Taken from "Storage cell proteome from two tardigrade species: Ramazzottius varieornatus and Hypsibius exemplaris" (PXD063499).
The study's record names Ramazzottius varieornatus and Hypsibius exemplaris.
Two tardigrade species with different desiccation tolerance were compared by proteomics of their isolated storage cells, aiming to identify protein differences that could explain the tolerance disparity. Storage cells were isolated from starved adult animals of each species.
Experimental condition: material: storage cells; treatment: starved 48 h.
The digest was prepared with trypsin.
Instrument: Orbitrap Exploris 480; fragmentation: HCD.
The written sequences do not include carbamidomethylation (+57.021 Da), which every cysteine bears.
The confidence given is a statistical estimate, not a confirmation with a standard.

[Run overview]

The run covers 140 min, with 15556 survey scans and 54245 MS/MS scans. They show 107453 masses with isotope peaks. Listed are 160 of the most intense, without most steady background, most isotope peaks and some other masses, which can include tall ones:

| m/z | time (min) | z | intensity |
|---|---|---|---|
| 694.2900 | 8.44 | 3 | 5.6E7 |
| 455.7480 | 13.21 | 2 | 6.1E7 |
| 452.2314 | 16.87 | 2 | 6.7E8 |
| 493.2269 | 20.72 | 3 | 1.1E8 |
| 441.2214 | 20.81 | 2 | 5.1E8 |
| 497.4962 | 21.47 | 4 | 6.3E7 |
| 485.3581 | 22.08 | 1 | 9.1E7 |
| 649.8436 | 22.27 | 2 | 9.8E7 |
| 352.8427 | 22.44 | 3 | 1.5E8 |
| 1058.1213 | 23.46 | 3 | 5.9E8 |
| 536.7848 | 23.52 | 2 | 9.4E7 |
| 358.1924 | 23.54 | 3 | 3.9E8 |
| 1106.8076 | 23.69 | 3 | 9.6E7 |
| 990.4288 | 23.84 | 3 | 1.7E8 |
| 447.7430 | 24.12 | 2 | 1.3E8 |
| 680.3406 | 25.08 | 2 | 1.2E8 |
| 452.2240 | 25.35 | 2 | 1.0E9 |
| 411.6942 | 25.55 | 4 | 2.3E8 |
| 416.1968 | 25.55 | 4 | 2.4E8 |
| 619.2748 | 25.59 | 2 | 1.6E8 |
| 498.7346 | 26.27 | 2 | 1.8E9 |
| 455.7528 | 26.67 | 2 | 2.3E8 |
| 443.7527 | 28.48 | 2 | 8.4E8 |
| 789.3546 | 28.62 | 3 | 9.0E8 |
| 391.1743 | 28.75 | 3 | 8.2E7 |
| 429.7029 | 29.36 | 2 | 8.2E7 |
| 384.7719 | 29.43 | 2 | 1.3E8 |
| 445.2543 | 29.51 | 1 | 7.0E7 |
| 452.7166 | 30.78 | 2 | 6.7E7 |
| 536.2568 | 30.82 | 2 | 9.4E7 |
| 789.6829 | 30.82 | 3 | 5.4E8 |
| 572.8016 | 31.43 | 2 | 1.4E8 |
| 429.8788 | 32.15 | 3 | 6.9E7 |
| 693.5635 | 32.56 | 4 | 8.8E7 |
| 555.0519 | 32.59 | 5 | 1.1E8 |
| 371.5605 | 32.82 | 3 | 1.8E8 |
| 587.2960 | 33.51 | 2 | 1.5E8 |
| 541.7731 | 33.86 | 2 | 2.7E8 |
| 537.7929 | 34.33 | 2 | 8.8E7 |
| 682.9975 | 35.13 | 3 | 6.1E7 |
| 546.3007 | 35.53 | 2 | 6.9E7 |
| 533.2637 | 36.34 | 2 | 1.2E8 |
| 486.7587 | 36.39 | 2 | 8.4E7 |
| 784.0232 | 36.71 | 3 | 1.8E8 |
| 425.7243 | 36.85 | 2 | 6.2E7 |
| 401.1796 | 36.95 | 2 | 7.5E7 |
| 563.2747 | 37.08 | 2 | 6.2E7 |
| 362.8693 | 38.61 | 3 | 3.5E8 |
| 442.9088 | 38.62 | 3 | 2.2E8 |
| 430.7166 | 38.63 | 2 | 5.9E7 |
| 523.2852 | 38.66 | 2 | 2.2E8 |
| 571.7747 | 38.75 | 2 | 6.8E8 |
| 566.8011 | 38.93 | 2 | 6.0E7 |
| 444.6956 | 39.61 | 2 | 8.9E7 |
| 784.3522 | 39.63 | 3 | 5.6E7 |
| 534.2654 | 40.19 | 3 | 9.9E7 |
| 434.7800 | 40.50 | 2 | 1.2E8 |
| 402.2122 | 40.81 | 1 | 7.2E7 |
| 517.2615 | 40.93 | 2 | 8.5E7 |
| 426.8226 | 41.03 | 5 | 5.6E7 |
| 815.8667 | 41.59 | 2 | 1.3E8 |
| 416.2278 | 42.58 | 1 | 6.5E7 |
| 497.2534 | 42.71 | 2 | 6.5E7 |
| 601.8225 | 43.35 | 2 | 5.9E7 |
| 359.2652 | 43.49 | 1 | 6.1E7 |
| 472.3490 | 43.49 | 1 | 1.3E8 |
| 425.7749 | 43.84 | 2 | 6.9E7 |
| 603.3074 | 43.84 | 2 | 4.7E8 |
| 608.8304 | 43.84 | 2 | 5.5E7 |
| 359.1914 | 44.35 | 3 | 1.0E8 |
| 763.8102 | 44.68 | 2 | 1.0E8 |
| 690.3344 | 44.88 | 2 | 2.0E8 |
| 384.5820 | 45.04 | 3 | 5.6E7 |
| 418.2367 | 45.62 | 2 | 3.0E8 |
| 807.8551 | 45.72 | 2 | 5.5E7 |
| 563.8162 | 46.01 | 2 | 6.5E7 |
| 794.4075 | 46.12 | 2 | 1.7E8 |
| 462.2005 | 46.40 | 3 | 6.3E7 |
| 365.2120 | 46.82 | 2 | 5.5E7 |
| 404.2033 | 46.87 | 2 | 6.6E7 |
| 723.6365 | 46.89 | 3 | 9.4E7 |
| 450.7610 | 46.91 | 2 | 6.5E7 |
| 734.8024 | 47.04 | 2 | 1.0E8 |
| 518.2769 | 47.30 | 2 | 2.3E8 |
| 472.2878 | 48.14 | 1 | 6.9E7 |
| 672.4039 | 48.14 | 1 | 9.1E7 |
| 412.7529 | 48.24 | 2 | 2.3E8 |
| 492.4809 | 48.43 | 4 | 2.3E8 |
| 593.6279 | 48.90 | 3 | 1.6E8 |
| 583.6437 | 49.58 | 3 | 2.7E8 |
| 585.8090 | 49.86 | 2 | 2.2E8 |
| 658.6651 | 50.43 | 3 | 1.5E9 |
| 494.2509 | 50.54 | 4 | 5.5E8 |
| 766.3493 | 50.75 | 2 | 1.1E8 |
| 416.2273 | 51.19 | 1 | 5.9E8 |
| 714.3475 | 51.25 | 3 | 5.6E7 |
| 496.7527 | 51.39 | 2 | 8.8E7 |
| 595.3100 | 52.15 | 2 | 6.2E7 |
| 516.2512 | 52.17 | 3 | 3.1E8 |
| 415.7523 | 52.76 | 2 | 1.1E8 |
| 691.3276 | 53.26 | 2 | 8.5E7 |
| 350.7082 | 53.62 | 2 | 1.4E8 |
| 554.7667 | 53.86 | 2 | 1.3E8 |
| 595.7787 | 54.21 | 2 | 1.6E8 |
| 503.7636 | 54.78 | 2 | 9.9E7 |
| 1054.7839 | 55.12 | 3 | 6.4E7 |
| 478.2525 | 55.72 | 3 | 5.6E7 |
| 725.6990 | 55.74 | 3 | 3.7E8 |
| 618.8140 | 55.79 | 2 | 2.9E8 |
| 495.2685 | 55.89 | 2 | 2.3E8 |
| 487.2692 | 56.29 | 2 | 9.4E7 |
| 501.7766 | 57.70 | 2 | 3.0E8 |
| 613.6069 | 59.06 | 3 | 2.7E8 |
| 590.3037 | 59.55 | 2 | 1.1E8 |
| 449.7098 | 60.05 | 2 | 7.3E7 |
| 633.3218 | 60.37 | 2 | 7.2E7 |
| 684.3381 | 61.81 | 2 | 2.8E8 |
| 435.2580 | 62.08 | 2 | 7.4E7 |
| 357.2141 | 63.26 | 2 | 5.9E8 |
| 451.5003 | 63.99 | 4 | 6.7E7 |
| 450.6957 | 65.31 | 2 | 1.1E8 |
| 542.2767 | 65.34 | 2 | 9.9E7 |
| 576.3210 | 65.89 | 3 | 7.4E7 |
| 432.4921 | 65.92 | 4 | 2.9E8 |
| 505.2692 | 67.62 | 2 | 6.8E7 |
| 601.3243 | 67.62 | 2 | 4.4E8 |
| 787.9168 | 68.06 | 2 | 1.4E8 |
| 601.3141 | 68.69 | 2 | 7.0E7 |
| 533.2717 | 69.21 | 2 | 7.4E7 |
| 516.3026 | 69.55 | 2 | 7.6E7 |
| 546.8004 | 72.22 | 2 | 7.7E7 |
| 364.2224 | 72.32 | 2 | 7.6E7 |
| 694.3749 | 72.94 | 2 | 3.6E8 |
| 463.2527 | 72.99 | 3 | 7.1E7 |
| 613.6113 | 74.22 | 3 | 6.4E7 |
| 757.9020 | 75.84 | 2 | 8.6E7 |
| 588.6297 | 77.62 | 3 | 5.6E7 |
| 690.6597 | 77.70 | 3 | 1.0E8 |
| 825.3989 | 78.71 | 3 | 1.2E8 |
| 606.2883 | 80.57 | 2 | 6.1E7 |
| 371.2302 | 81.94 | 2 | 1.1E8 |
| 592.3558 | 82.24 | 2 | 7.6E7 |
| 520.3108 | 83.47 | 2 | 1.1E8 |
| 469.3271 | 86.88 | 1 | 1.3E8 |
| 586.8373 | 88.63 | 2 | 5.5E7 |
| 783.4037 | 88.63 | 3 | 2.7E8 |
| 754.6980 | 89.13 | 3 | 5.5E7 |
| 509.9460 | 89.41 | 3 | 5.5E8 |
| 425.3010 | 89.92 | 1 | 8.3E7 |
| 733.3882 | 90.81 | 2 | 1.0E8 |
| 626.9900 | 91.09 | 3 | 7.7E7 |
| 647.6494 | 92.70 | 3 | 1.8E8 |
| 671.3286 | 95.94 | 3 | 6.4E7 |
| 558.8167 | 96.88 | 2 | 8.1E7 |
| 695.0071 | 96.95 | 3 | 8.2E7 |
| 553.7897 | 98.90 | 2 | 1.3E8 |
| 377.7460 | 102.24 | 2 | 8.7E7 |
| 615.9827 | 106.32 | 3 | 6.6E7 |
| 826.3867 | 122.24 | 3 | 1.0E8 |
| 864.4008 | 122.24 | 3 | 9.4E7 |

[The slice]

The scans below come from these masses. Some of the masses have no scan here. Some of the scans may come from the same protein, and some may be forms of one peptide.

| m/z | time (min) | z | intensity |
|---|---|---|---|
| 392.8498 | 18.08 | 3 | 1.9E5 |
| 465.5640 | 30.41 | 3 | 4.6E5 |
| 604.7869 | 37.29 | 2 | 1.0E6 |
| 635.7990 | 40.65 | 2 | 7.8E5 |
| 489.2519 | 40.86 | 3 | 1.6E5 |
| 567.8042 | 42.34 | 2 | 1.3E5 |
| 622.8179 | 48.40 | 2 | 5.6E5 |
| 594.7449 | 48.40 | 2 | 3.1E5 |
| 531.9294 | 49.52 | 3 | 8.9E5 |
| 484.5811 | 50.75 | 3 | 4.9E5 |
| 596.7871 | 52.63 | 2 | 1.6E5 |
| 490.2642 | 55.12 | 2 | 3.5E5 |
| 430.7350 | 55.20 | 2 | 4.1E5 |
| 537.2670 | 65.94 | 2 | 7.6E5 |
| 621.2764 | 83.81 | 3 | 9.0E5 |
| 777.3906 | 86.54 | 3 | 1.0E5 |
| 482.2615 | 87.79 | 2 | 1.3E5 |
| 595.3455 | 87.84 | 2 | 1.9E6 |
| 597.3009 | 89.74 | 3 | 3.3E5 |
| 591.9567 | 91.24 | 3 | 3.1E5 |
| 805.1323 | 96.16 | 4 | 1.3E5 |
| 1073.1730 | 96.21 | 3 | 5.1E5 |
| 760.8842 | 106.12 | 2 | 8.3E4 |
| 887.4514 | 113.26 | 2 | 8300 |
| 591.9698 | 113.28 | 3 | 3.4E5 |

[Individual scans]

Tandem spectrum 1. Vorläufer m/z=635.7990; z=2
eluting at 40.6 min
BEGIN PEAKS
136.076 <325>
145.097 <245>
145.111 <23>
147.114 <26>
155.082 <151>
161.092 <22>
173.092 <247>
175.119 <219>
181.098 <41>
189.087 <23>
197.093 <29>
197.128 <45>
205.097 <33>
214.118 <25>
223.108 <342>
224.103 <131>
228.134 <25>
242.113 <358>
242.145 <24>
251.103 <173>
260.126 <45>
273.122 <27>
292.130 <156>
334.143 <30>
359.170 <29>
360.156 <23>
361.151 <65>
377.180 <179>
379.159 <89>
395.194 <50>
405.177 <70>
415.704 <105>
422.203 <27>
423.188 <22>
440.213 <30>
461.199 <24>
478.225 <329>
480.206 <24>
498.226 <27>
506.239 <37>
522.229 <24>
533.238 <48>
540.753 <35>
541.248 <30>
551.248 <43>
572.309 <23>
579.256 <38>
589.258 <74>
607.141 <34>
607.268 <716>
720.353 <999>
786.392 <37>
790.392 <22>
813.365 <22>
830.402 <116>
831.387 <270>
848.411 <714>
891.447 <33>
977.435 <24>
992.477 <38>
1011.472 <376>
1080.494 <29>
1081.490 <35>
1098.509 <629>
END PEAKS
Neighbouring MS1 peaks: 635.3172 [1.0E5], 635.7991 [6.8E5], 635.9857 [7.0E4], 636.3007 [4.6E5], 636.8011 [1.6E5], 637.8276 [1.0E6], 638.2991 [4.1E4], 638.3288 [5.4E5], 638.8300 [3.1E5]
Leading candidate: ATSYQIETSDR
Confidence: secure
Ion assignments: 136.076: Y immonium; 145.097: a2; 155.082: b2-H2O; 161.092: int(TS-CO); 173.092: b2; 175.119: y1; 189.087: int(TS); 223.108: int(SY-CO); 242.113: b3-H2O; 251.103: int(SY); 260.126: b3; 273.122: y2-NH3; 292.130: int(YQ); 359.170: y3-H2O; 360.156: y3-NH3; 361.151: int(SYQ-H2O); 377.180: y3; 379.159: int(SYQ); 395.194: a4; 405.177: b4-H2O; 415.704: y7-H2O++; 423.188: b4; 461.199: y4-NH3; 478.225: y4; 480.206: int(TSYQ); 506.239: y8++; 533.238: b5-H2O; 540.753: y9-H2O++; 541.248: y9-NH3++; 551.248: b5; 589.258: y5-H2O; 607.268: y5; 720.353: y6; 830.402: y7-H2O; 831.387: y7-NH3; 848.411: y7; 1011.472: y8; 1080.494: y9-H2O; 1081.490: y9-NH3; 1098.509: y9

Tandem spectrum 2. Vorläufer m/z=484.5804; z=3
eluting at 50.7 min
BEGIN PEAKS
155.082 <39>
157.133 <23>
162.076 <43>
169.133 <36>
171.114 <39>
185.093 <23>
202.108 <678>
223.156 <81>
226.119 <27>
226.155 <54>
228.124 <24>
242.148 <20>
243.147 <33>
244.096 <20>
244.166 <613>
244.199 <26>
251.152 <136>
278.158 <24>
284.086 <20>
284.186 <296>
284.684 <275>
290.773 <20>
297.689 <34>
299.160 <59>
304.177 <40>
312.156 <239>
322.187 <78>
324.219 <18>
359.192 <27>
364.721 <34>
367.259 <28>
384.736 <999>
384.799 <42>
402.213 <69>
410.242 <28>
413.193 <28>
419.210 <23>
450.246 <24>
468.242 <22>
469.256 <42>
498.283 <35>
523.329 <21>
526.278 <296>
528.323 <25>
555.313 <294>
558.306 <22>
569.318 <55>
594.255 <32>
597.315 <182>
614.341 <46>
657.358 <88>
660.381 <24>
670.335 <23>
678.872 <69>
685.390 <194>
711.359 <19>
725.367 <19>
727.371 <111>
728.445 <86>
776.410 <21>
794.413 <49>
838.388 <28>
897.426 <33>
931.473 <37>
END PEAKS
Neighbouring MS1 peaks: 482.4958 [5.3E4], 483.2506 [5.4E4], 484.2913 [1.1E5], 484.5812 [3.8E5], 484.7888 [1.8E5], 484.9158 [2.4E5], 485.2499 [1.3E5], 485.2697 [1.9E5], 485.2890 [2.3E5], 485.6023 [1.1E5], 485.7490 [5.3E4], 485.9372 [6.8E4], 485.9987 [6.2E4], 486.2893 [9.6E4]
Leading candidate: HLAFGAQGDPVDPK
Confidence: secure
Ion assignments: 223.156: a2; 226.155: y2-H2O; 244.166: y2; 251.152: b2; 278.158: y5++; 299.160: b6++; 304.177: b3-H2O; 312.156: int(DPV); 322.187: b3; 359.192: y3; 419.210: y8-H2O++; 469.256: b4; 498.283: a5; 526.278: b5; 555.313: y5; 569.318: a6; 597.315: b6; 670.335: y6; 725.367: b7; 727.371: y7; 838.388: y8-NH3; 897.426: b9

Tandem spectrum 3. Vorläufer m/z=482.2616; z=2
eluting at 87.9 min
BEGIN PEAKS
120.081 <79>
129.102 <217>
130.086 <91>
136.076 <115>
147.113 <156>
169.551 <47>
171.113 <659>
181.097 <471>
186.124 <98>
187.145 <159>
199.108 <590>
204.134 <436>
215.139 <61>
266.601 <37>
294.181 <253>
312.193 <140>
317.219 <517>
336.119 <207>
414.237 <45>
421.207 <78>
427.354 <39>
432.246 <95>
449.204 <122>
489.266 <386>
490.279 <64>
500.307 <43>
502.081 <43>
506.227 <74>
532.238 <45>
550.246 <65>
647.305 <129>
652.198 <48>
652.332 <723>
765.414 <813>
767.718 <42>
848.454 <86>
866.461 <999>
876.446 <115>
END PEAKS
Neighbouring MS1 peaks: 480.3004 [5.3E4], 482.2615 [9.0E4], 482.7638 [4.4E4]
Leading candidate: PTLYGDLGK
Confidence: secure
Ion assignments: 129.102: y1-H2O; 130.086: y1-NH3; 136.076: Y immonium; 147.113: y1; 171.113: a2; 181.097: b2-H2O; 186.124: y2-H2O; 187.145: int(TL-CO); 199.108: b2; 204.134: y2; 215.139: int(TL); 294.181: b3-H2O; 312.193: b3; 317.219: y3; 336.119: int(YGD); 414.237: y4-H2O; 432.246: y4; 449.204: int(LYGD); 489.266: y5; 647.305: b6; 652.332: y6; 765.414: y7; 848.454: y8-H2O; 866.461: y8

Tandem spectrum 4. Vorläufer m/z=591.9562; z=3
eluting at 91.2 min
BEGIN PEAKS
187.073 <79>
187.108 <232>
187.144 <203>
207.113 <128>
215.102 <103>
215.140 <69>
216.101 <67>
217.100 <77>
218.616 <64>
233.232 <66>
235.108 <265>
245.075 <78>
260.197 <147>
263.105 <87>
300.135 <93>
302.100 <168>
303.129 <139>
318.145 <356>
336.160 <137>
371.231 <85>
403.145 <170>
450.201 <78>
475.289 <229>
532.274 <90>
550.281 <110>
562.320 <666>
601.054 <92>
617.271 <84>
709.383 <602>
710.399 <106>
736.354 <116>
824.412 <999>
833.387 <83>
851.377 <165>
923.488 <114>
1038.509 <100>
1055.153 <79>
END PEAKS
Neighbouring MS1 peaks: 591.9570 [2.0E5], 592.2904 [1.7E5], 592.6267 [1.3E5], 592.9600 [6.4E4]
Leading candidate: FSTLTGEDVDFSSQLK
Confidence: secure
Ion assignments: 187.073: int(GE); 187.108: int(DV-CO); 187.144: int(TL-CO); 207.113: a2; 215.102: int(DV); 215.140: int(TL); 217.100: b2-H2O; 235.108: b2; 245.075: int(ED); 260.197: y2; 263.105: int(DF); 302.100: int(GED); 303.129: int(SSQ); 318.145: b3-H2O; 336.160: b3; 371.231: y3-NH3; 403.145: int(TGED); 450.201: int(FSSQ); 475.289: y4; 532.274: b5-H2O; 550.281: b5; 562.320: y5; 709.383: y6; 736.354: b7; 824.412: y7; 851.377: b8; 923.488: y8; 1038.509: y9

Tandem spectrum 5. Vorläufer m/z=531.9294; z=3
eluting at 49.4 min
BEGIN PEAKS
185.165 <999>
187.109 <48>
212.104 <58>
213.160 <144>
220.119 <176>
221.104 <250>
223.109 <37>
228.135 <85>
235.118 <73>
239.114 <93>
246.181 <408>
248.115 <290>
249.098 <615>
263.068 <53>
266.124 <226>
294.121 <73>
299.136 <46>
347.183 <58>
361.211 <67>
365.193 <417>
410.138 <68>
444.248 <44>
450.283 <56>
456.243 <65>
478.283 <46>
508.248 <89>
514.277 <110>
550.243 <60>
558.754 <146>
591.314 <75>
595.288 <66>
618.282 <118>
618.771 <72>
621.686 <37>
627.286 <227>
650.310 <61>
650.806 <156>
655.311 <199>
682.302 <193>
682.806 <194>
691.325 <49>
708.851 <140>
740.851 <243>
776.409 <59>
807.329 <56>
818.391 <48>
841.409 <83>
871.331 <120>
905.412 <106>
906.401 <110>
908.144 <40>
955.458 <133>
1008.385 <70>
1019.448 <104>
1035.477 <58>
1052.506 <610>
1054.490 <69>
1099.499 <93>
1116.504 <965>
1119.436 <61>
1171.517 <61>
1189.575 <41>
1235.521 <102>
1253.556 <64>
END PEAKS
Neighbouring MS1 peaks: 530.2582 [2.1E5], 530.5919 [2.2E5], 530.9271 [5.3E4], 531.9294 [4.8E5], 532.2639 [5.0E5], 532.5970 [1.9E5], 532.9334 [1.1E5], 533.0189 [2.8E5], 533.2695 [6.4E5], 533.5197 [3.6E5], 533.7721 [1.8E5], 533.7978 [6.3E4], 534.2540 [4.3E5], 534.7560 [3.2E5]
Leading candidate: IVQHPNSYFM[Oxidation]DVK
Confidence: favoured
Close rivals: LVQHPNSYFM[Oxidation]DVK - outside chance
These differ only by I and L, which have the same mass.
Ion assignments (top candidate): 185.165: a2; 212.104: int(PN); 213.160: b2; 228.135: int(VQ); 235.118: int(HP); 246.181: y2; 263.068: int(M[Oxidation]D); 266.124: int(QH); 299.136: int(PNS); 361.211: y3; 365.193: int(VQH); 410.138: int(FM[Oxidation]D); 444.248: y4-CH4SO; 450.283: a4; 478.283: b4; 508.248: y4; 550.243: y9-NH3++; 558.754: y9++; 591.314: y5-CH4SO; 595.288: y10-CH4SO++; 618.282: y10-H2O++; 618.771: y10-NH3++; 627.286: y10++; 655.311: y5; 682.302: y11-H2O++; 682.806: y11-NH3++; 691.325: y11++; 708.851: y12-CH4SO++; 740.851: y12++; 776.409: b7; 818.391: y6; 841.409: y7-CH4SO; 905.412: y7; 955.458: y8-CH4SO; 1019.448: y8; 1052.506: y9-CH4SO; 1116.504: y9; 1189.575: y10-CH4SO; 1253.556: y10

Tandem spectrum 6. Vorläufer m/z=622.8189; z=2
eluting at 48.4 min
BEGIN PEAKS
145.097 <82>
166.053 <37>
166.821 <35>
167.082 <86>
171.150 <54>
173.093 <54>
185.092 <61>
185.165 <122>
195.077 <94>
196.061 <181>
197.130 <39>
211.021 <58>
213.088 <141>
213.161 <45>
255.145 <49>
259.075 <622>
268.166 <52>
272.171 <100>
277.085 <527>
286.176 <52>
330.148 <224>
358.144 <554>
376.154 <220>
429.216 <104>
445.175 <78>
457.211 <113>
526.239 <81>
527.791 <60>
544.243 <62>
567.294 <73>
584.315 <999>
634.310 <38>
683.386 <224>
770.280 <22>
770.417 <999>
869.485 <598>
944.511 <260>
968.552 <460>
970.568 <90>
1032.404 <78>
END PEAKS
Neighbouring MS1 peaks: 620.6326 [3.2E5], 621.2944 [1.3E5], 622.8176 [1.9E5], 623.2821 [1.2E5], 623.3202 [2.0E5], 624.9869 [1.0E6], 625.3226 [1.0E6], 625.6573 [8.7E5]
Leading candidate: EM[Oxidation]VVSVPTNPR
Confidence: secure
Ion assignments: 197.130: int(VP); 213.088: b2-CH4SO; 255.145: y2-NH3; 259.075: b2-H2O; 268.166: int(VVS-H2O); 272.171: y2; 277.085: b2; 286.176: int(VVS); 358.144: b3-H2O; 376.154: b3; 457.211: b4-H2O; 544.243: b5-H2O; 567.294: y5-NH3; 584.315: y5; 683.386: y6; 770.417: y7; 869.485: y8; 968.552: y9

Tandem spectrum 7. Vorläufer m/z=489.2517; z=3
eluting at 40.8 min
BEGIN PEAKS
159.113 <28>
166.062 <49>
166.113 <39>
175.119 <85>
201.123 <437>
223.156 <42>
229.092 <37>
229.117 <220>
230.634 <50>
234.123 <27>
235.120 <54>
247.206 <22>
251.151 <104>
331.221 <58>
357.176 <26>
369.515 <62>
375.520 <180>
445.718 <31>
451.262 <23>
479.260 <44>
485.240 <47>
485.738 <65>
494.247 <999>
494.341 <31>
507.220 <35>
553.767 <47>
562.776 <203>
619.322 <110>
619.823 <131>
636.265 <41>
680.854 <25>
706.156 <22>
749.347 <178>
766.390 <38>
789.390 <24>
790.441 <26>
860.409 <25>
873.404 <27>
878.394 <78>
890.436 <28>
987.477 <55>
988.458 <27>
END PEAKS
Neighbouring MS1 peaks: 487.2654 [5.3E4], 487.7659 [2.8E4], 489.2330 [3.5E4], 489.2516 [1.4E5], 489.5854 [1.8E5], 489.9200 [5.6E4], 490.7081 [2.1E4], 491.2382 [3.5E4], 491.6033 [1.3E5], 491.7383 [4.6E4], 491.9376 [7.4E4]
Leading candidate: DLLHPTAEEERR
Confidence: secure
Ion assignments: 166.113: y2++; 175.119: y1; 201.123: a2; 223.156: int(LH-CO); 229.117: b2; 230.634: y3++; 235.120: int(HP); 251.151: int(LH); 331.221: y2; 375.520: y9+++; 445.718: y7++; 479.260: b4; 485.240: y8-H2O++; 485.738: y8-NH3++; 494.247: y8++; 553.767: y9-H2O++; 562.776: y9++; 619.322: y10++; 619.823: y10++ M+1; 789.390: y6; 873.404: y7-NH3; 890.436: y7; 987.477: y8; 988.458: b9-H2O

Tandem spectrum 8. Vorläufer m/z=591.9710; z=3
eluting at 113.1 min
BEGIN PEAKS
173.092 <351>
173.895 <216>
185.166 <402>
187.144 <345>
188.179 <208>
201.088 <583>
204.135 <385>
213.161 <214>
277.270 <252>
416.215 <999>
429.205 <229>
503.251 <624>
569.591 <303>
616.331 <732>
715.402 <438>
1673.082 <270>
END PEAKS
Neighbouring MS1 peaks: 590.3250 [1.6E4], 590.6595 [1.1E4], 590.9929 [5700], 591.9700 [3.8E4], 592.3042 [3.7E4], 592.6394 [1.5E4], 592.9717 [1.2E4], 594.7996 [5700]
Leading candidate: AELVDDAMTIVLSPDGK
Confidence: probable
Ion assignments: 173.092: a2; 185.166: int(LV-CO); 201.088: b2; 204.135: y2; 213.161: int(LV); 416.215: y4; 503.251: y5; 616.331: y6; 715.402: y7

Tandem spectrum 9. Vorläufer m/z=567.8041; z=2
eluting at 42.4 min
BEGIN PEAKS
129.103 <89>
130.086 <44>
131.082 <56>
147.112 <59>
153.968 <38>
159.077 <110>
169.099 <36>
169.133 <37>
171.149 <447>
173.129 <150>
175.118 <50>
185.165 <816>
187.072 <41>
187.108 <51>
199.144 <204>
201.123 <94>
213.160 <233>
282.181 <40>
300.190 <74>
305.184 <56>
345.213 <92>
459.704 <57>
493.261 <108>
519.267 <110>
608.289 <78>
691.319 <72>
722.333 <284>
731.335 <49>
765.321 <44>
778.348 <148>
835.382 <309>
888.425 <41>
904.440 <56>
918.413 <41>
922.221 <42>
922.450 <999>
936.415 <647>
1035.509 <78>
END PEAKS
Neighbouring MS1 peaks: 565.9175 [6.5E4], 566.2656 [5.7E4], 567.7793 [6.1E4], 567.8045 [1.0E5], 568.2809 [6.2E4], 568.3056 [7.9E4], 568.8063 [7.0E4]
Leading candidate: VISLNDTSGTK
Confidence: secure
Ion assignments: 129.103: y1-H2O; 130.086: y1-NH3; 131.082: int(GT-CO); 147.112: y1; 159.077: int(GT); 173.129: int(IS-CO); 185.165: a2; 201.123: int(IS); 213.160: b2; 282.181: b3-H2O; 300.190: b3; 305.184: y3; 493.261: y5; 608.289: y6; 722.333: y7; 904.440: y9-H2O; 922.450: y9

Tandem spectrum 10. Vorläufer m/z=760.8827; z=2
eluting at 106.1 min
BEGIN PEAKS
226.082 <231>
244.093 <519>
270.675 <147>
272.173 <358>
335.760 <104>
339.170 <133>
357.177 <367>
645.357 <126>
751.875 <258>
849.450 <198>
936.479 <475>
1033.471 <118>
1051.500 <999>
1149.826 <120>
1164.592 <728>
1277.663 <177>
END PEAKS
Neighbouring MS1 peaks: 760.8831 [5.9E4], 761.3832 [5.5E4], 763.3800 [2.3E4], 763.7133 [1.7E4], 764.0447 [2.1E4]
Leading candidate: QDIIDSGFEEVLR
Confidence: secure
Ion assignments: 226.082: b2-H2O; 244.093: b2; 339.170: b3-H2O; 357.177: b3; 645.357: y5; 751.875: precursor-H2O++; 849.450: y7; 936.479: y8; 1051.500: y9; 1164.592: y10; 1277.663: y11

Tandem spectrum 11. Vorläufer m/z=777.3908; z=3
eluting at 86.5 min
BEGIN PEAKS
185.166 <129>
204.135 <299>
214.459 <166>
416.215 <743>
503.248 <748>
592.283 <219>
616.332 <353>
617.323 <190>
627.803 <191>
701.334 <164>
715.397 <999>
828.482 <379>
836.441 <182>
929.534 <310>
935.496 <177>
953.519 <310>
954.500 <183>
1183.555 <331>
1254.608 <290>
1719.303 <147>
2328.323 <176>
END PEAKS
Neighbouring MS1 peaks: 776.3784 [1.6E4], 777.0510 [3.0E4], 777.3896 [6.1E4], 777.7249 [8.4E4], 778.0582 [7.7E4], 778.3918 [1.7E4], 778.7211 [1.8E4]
Against scan 8, the neutral mass is about 556.26 Da heavier. Shared peaks include scan 8's y2, y4, y5, y6 and y7.
Leading candidate: ESPARAELVDDAM[Oxidation]TIVLSPDGK
Confidence: probable
Ion assignments: 204.135: y2; 416.215: y4; 503.248: y5; 592.283: b11++; 616.332: y6; 627.803: b12++; 715.397: y7; 828.482: y8; 929.534: y9; 935.496: b9-H2O; 953.519: b9; 1183.555: b11; 1254.608: b12

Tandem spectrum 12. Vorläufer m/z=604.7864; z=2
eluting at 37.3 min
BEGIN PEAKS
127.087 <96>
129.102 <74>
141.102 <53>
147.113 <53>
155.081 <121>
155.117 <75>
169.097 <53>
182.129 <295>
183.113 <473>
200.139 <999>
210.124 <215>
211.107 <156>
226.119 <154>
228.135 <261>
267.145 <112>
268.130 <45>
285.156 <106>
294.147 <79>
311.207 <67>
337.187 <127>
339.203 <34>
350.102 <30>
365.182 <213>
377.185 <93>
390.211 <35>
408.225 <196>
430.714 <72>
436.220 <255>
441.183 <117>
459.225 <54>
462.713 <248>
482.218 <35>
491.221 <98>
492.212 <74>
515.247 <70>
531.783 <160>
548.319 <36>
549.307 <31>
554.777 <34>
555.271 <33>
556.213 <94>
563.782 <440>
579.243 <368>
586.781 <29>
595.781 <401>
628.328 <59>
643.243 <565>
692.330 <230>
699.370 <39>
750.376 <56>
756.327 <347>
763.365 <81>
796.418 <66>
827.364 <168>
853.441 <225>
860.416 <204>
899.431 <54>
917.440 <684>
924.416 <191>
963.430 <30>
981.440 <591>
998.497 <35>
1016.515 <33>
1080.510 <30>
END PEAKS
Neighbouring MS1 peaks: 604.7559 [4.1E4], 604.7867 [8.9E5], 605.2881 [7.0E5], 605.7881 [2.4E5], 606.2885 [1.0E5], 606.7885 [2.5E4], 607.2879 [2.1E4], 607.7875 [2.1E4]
Leading candidate: QVGPALSDM[Oxidation]M[Oxidation]K
Confidence: secure
Ion assignments: 127.087: int(GP-CO); 129.102: y1-H2O; 141.102: int(PA-CO); 147.113: y1; 155.081: int(GP); 169.097: int(PA); 200.139: a2; 210.124: b2-H2O; 211.107: b2-NH3; 226.119: int(GPA); 228.135: b2; 267.145: b3-H2O; 268.130: b3-NH3; 285.156: b3; 294.147: y2; 339.203: int(GPAL); 350.102: int(SDM[Oxidation]); 365.182: b4-NH3; 377.185: y3-CH4SO; 430.714: y8-CH4SO++; 436.220: b5-NH3; 441.183: y3; 459.225: y9-CH4SO++; 462.713: y8++; 482.218: y9-H2O++; 491.221: y9++; 492.212: y4-CH4SO; 548.319: b6-H2O; 549.307: b6-NH3; 556.213: y4; 579.243: y5-CH4SO; 595.781: precursor-H2O++; 643.243: y5; 692.330: y6-CH4SO; 750.376: b8-H2O; 756.327: y6; 763.365: y7-CH4SO; 827.364: y7; 860.416: y8-CH4SO; 917.440: y9-CH4SO; 924.416: y8; 963.430: y9-H2O; 981.440: y9; 1016.515: y10-CH4SO; 1080.510: y10

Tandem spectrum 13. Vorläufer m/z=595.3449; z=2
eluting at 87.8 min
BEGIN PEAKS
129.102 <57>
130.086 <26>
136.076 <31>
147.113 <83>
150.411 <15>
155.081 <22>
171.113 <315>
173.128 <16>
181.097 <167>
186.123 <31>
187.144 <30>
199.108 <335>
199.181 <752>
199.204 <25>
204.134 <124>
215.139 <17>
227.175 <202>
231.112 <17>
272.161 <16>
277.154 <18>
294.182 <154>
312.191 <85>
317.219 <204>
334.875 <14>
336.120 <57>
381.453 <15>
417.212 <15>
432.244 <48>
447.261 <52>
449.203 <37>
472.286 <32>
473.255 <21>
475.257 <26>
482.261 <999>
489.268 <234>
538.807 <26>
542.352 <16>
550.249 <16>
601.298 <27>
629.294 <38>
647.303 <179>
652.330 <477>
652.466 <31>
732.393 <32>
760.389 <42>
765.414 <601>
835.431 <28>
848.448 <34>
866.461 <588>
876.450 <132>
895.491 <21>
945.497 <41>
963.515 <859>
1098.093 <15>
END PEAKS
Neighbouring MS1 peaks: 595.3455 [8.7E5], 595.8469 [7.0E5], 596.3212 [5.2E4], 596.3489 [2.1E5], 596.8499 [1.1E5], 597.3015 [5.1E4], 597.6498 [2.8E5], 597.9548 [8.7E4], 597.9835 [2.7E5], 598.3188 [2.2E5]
Compared with scan 3, the neutral mass is about 226.17 Da heavier. Recurring here: that scan's y1, y2, y3, y4, y5, y6, y7 and y8.
Leading candidate: LLPTLYGDLGK
Confidence: secure
Ion assignments: 129.102: y1-H2O; 130.086: y1-NH3; 136.076: Y immonium; 147.113: y1; 171.113: int(LG); 181.097: int(PT-H2O); 186.123: y2-H2O; 187.144: int(TL-CO); 199.108: int(PT); 199.181: a2; 204.134: y2; 215.139: int(TL); 227.175: b2; 277.154: int(LY); 294.182: int(LPT-H2O); 312.191: int(LPT); 317.219: y3; 336.120: int(YGD); 432.244: y4; 449.203: int(LYGD); 473.255: y9-H2O++; 475.257: int(PTLY); 482.261: y9++; 489.268: y5; 538.807: y10++; 647.303: int(PTLYGD); 652.330: y6; 765.414: y7; 848.448: y8-H2O; 866.461: y8; 945.497: y9-H2O; 963.515: y9

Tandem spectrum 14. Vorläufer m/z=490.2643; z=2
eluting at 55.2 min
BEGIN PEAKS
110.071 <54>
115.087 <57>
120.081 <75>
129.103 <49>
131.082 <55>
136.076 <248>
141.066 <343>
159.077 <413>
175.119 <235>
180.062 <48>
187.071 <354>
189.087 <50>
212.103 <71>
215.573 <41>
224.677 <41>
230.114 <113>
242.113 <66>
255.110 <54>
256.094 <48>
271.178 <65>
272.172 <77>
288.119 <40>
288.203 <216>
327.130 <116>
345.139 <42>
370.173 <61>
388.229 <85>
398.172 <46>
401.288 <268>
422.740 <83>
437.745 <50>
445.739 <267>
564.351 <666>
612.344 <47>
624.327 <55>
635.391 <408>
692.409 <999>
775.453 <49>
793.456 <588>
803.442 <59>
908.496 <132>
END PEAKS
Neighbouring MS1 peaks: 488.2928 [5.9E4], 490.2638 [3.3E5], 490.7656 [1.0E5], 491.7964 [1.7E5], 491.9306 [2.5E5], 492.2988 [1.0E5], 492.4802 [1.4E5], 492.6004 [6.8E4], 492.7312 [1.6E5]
Leading candidate: ADTGAYILR
Confidence: secure
Ion assignments: 136.076: Y immonium; 159.077: a2; 175.119: y1; 187.071: b2; 212.103: int(TGA-H2O); 230.114: int(TGA); 271.178: y2-NH3; 288.119: b3; 288.203: y2; 327.130: b4-H2O; 345.139: b4; 388.229: y7-H2O++; 401.288: y3; 445.739: y8-H2O++; 564.351: y4; 635.391: y5; 692.409: y6; 775.453: y7-H2O; 793.456: y7

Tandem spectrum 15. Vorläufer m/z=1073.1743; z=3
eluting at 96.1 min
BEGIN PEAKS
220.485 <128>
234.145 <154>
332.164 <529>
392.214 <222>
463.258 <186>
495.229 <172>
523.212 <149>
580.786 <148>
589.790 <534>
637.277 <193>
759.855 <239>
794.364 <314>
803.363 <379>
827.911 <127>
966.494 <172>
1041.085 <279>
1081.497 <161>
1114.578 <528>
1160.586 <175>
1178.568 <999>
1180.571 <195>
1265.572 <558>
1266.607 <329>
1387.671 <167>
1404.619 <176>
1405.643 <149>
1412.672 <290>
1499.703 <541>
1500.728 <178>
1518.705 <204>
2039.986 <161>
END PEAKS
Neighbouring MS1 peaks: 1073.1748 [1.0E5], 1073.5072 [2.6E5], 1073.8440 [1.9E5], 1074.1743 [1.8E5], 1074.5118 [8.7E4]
Leading candidate: M[Oxidation]ALYLQDHTDSINSLSFSPDGSM[Oxidation]VLASASK
Confidence: probable
Ion assignments: 234.145: y2; 332.164: b3; 392.214: y4; 495.229: b4; 580.786: y12-H2O++; 589.790: y12++; 637.277: b11-H2O++; 759.855: b13++; 794.364: b14-H2O++; 803.363: b14++; 966.494: y10; 1114.578: y12-CH4SO; 1178.568: y12; 1412.672: y14; 1499.703: y15; 1518.705: b13

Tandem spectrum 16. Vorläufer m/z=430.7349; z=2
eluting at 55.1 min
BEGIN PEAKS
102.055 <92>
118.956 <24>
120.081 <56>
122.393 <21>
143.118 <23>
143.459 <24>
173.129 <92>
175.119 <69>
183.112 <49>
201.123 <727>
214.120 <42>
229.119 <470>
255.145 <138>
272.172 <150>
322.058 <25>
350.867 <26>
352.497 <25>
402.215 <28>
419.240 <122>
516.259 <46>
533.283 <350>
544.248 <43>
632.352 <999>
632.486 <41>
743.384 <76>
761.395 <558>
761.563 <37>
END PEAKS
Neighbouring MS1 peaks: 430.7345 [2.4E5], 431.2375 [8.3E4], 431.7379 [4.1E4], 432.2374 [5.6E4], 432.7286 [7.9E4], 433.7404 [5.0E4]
Leading candidate: VEVNFPR
Confidence: secure
Ion assignments: 102.055: E immonium; 120.081: F immonium; 175.119: y1; 201.123: a2; 214.120: int(VN); 229.119: b2; 255.145: y2-NH3; 272.172: y2; 402.215: y3-NH3; 419.240: y3; 516.259: y4-NH3; 533.283: y4; 632.352: y5; 743.384: y6-H2O; 761.395: y6

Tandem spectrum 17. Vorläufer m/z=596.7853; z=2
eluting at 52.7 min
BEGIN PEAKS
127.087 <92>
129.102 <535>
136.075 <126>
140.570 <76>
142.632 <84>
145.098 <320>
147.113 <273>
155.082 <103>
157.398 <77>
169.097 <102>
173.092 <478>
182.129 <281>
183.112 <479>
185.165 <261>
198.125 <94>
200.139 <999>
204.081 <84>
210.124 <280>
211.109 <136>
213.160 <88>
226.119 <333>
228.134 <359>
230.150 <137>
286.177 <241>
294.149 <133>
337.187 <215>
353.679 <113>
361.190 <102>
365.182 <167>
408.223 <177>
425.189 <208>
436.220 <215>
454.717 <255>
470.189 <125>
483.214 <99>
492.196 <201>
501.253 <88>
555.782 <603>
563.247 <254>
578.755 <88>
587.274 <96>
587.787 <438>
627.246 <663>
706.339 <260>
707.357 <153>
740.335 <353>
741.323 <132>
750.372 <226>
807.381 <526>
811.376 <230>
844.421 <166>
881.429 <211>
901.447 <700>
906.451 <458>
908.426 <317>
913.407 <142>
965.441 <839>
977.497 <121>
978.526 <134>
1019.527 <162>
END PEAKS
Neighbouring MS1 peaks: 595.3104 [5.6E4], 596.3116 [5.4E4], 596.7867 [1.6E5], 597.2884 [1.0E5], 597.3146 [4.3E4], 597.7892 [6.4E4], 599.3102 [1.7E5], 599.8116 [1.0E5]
Compared with scan 12, this peptide measures about 16.00 Da lighter. Recurring here: that scan's b2, y1 and y2. Shifted by that mass: that scan's y3 to 425.189, y5 to 627.246, y6 to 740.335, y7 to 811.376, y8 to 908.426.
Leading candidate: QVGPALSDMM[Oxidation]K
Confidence: probable
Ion assignments: 127.087: int(GP-CO); 129.102: y1-H2O; 147.113: y1; 155.082: int(GP); 169.097: int(PA); 200.139: a2; 210.124: b2-H2O; 211.109: b2-NH3; 226.119: int(GPA); 228.134: b2; 230.150: y2-CH4SO; 294.149: y2; 361.190: y3-CH4SO; 365.182: b4-NH3; 425.189: y3; 436.220: b5-NH3; 454.717: y8++; 563.247: y5-CH4SO; 587.787: precursor-H2O++; 627.246: y5; 740.335: y6; 750.372: b8-H2O; 811.376: y7; 844.421: y8-CH4SO; 881.429: b9-H2O; 901.447: y9-CH4SO; 908.426: y8; 965.441: y9

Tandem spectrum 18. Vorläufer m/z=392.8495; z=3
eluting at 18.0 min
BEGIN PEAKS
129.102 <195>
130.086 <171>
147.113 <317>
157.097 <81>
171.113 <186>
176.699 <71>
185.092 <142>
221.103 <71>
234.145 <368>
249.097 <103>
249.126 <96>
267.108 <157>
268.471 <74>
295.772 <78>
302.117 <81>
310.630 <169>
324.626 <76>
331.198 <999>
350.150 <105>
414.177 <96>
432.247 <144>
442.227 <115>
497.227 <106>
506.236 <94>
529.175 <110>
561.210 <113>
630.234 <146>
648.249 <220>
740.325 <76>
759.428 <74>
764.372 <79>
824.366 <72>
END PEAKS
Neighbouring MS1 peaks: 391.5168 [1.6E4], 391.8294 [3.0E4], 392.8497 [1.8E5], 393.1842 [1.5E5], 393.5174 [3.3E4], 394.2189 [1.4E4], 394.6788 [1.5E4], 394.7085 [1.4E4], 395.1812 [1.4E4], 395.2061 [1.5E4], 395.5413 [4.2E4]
Leading candidate: FEHM[Oxidation]SPTPSK
Confidence: secure
Ion assignments: 129.102: y1-H2O; 130.086: y1-NH3; 147.113: y1; 157.097: y3-H2O++; 185.092: int(SP); 234.145: y2; 249.097: int(EH-H2O); 249.126: a2; 267.108: int(EH); 324.626: b5++; 331.198: y3; 414.177: b3; 432.247: y4; 506.236: y9-H2O++; 561.210: b4; 630.234: b5-H2O; 648.249: b5

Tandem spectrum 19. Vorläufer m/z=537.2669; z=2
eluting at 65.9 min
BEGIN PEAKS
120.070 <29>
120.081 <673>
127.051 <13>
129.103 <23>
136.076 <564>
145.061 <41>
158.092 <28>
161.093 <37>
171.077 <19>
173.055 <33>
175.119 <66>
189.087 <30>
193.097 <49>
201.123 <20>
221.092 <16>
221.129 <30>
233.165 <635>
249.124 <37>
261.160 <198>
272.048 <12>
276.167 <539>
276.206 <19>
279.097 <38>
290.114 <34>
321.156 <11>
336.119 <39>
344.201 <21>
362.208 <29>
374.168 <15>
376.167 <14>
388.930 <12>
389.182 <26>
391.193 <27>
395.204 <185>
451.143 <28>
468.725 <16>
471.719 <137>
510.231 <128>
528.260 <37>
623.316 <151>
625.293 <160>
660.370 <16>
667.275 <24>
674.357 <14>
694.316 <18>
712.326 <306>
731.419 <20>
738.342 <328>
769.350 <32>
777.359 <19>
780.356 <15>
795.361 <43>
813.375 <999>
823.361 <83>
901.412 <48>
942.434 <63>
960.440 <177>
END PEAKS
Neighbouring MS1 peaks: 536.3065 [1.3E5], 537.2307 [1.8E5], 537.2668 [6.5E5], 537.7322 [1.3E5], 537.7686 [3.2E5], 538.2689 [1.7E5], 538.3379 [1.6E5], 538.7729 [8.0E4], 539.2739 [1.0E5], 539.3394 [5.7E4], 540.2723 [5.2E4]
Leading candidate: LFTSSFDTR
Confidence: secure
Ion assignments: 120.081: F immonium; 158.092: y1-NH3; 161.093: int(TS-CO); 171.077: int(TS-H2O); 175.119: y1; 189.087: int(TS); 221.129: int(FT-CO); 233.165: a2; 249.124: int(FT); 261.160: b2; 276.167: y2; 344.201: b3-H2O; 362.208: b3; 374.168: y3-NH3; 391.193: y3; 471.719: y8-H2O++; 528.260: precursor-H2O++; 625.293: y5; 694.316: y6-H2O; 712.326: y6; 780.356: b7-H2O; 795.361: y7-H2O; 813.375: y7; 942.434: y8-H2O; 960.440: y8

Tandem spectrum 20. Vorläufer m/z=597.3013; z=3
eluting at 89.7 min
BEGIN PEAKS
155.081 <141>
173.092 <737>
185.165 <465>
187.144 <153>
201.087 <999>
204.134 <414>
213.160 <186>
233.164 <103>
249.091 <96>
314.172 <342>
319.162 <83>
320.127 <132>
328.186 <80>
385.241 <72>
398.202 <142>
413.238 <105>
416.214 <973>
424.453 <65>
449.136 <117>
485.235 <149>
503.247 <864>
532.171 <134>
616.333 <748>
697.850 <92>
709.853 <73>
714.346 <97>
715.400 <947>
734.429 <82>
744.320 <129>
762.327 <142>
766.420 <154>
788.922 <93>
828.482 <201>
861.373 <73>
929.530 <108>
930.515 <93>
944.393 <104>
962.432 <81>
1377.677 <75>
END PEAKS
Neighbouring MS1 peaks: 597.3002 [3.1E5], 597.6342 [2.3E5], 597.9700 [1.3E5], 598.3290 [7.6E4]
Relative to scan 8, this peptide measures about 15.99 Da heavier. Recurring here: scan 8's b2, y2, y4, y5, y6 and y7.
Leading candidate: AELVDDAM[Oxidation]TIVLSPDGK
Confidence: secure
Ion assignments: 173.092: a2; 185.165: int(LV-CO); 201.087: b2; 204.134: y2; 213.160: int(LV); 249.091: int(M[Oxidation]T); 314.172: b3; 319.162: y3; 320.127: int(AM[Oxidation]T); 328.186: int(LVD); 398.202: y4-H2O; 413.238: b4; 416.214: y4; 449.136: int(DDAM[Oxidation]); 485.235: y5-H2O; 503.247: y5; 616.333: y6; 715.400: y7; 828.482: y8; 861.373: b8; 929.530: y9; 944.393: b9-H2O; 1377.677: y13

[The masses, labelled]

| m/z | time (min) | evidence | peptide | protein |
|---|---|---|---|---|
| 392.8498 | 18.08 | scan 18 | FEHM[Oxidation]SPTPSK | Uncharacterized protein (A0A1D1W0W6) |
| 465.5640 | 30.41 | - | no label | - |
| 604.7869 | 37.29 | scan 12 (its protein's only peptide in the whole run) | QVGPALSDM[Oxidation]M[Oxidation]K | Tetraspanin (A0A1D1UQ65) (rests on one peptide) |
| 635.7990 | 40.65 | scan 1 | ATSYQIETSDR | Cystatin domain-containing protein (A0A1D1VIN7) |
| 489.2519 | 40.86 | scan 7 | DLLHPTAEEERR | 40S ribosomal protein S27 (A0A1D1W4D4) |
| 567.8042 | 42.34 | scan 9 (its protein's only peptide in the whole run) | VISLNDTSGTK | DUF866 domain-containing protein (A0A1D1VVS7) (rests on one peptide) |
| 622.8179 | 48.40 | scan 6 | EM[Oxidation]VVSVPTNPR | Cystatin domain-containing protein (A0A1D1VIN7) |
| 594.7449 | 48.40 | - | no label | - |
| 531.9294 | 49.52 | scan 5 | IVQHPNSYFM[Oxidation]DVK (I or L uncertain) | 40S ribosomal protein S27 (A0A1D1W4D4) |
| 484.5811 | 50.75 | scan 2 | HLAFGAQGDPVDPK | Uncharacterized protein (A0A1D1W0W6) |
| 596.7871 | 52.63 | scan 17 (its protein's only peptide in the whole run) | QVGPALSDMM[Oxidation]K | Tetraspanin (A0A1D1UQ65) (rests on one peptide) |
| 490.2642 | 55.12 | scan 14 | ADTGAYILR | Thioredoxin domain-containing protein (A0A1D1VZL4) |
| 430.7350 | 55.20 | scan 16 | VEVNFPR | Cystatin domain-containing protein (A0A1D1VIN7) |
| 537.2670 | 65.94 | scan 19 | LFTSSFDTR | Uncharacterized protein (A0A1D1W0W6) |
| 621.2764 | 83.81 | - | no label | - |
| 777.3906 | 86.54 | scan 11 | ESPARAELVDDAM[Oxidation]TIVLSPDGK | Uncharacterized protein (A0A1D1W0W6) |
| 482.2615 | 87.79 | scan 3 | PTLYGDLGK | Uncharacterized protein (A0A1D1W0W6) |
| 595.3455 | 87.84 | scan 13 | LLPTLYGDLGK | Uncharacterized protein (A0A1D1W0W6) |
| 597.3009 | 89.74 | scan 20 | AELVDDAM[Oxidation]TIVLSPDGK | Uncharacterized protein (A0A1D1W0W6) |
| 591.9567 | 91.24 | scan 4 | FSTLTGEDVDFSSQLK | Uncharacterized protein (A0A1D1W0W6) |
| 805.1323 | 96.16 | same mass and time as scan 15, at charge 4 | M[Oxidation]ALYLQDHTDSINSLSFSPDGSM[Oxidation]VLASASK | Uncharacterized protein (A0A1D1W0W6) |
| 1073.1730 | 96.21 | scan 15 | M[Oxidation]ALYLQDHTDSINSLSFSPDGSM[Oxidation]VLASASK | Uncharacterized protein (A0A1D1W0W6) |
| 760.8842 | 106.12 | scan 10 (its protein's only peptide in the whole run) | QDIIDSGFEEVLR | Nuclear pore complex protein Nup98-Nup96 (A0A1D1VJX4) (rests on one peptide) |
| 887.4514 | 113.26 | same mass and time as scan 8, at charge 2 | AELVDDAMTIVLSPDGK | Uncharacterized protein (A0A1D1W0W6) |
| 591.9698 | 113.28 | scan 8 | AELVDDAMTIVLSPDGK | Uncharacterized protein (A0A1D1W0W6) |

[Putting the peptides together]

- Scans 1, 6 and 16: 3 peptides of Cystatin domain-containing protein (RvY_12169-1, A0A1D1VIN7). These scans cover residues 58-68, 76-82 and 90-100 of its 117 residues.
- Scans 2, 3, 4, 8, 11, 13, 15, 18, 19 and 20: 9 peptides of Uncharacterized protein (RvY_17077-1, A0A1D1W0W6). These scans cover residues 23-38, 72-82, 119-132, 173-202, 285-293, 308-317 and 359-380 of its 397 residues.
- Scans 5 and 7: 2 peptides of 40S ribosomal protein S27 (RvY_15900-1, A0A1D1W4D4). These scans cover residues 6-17 and 24-36 of its 84 residues.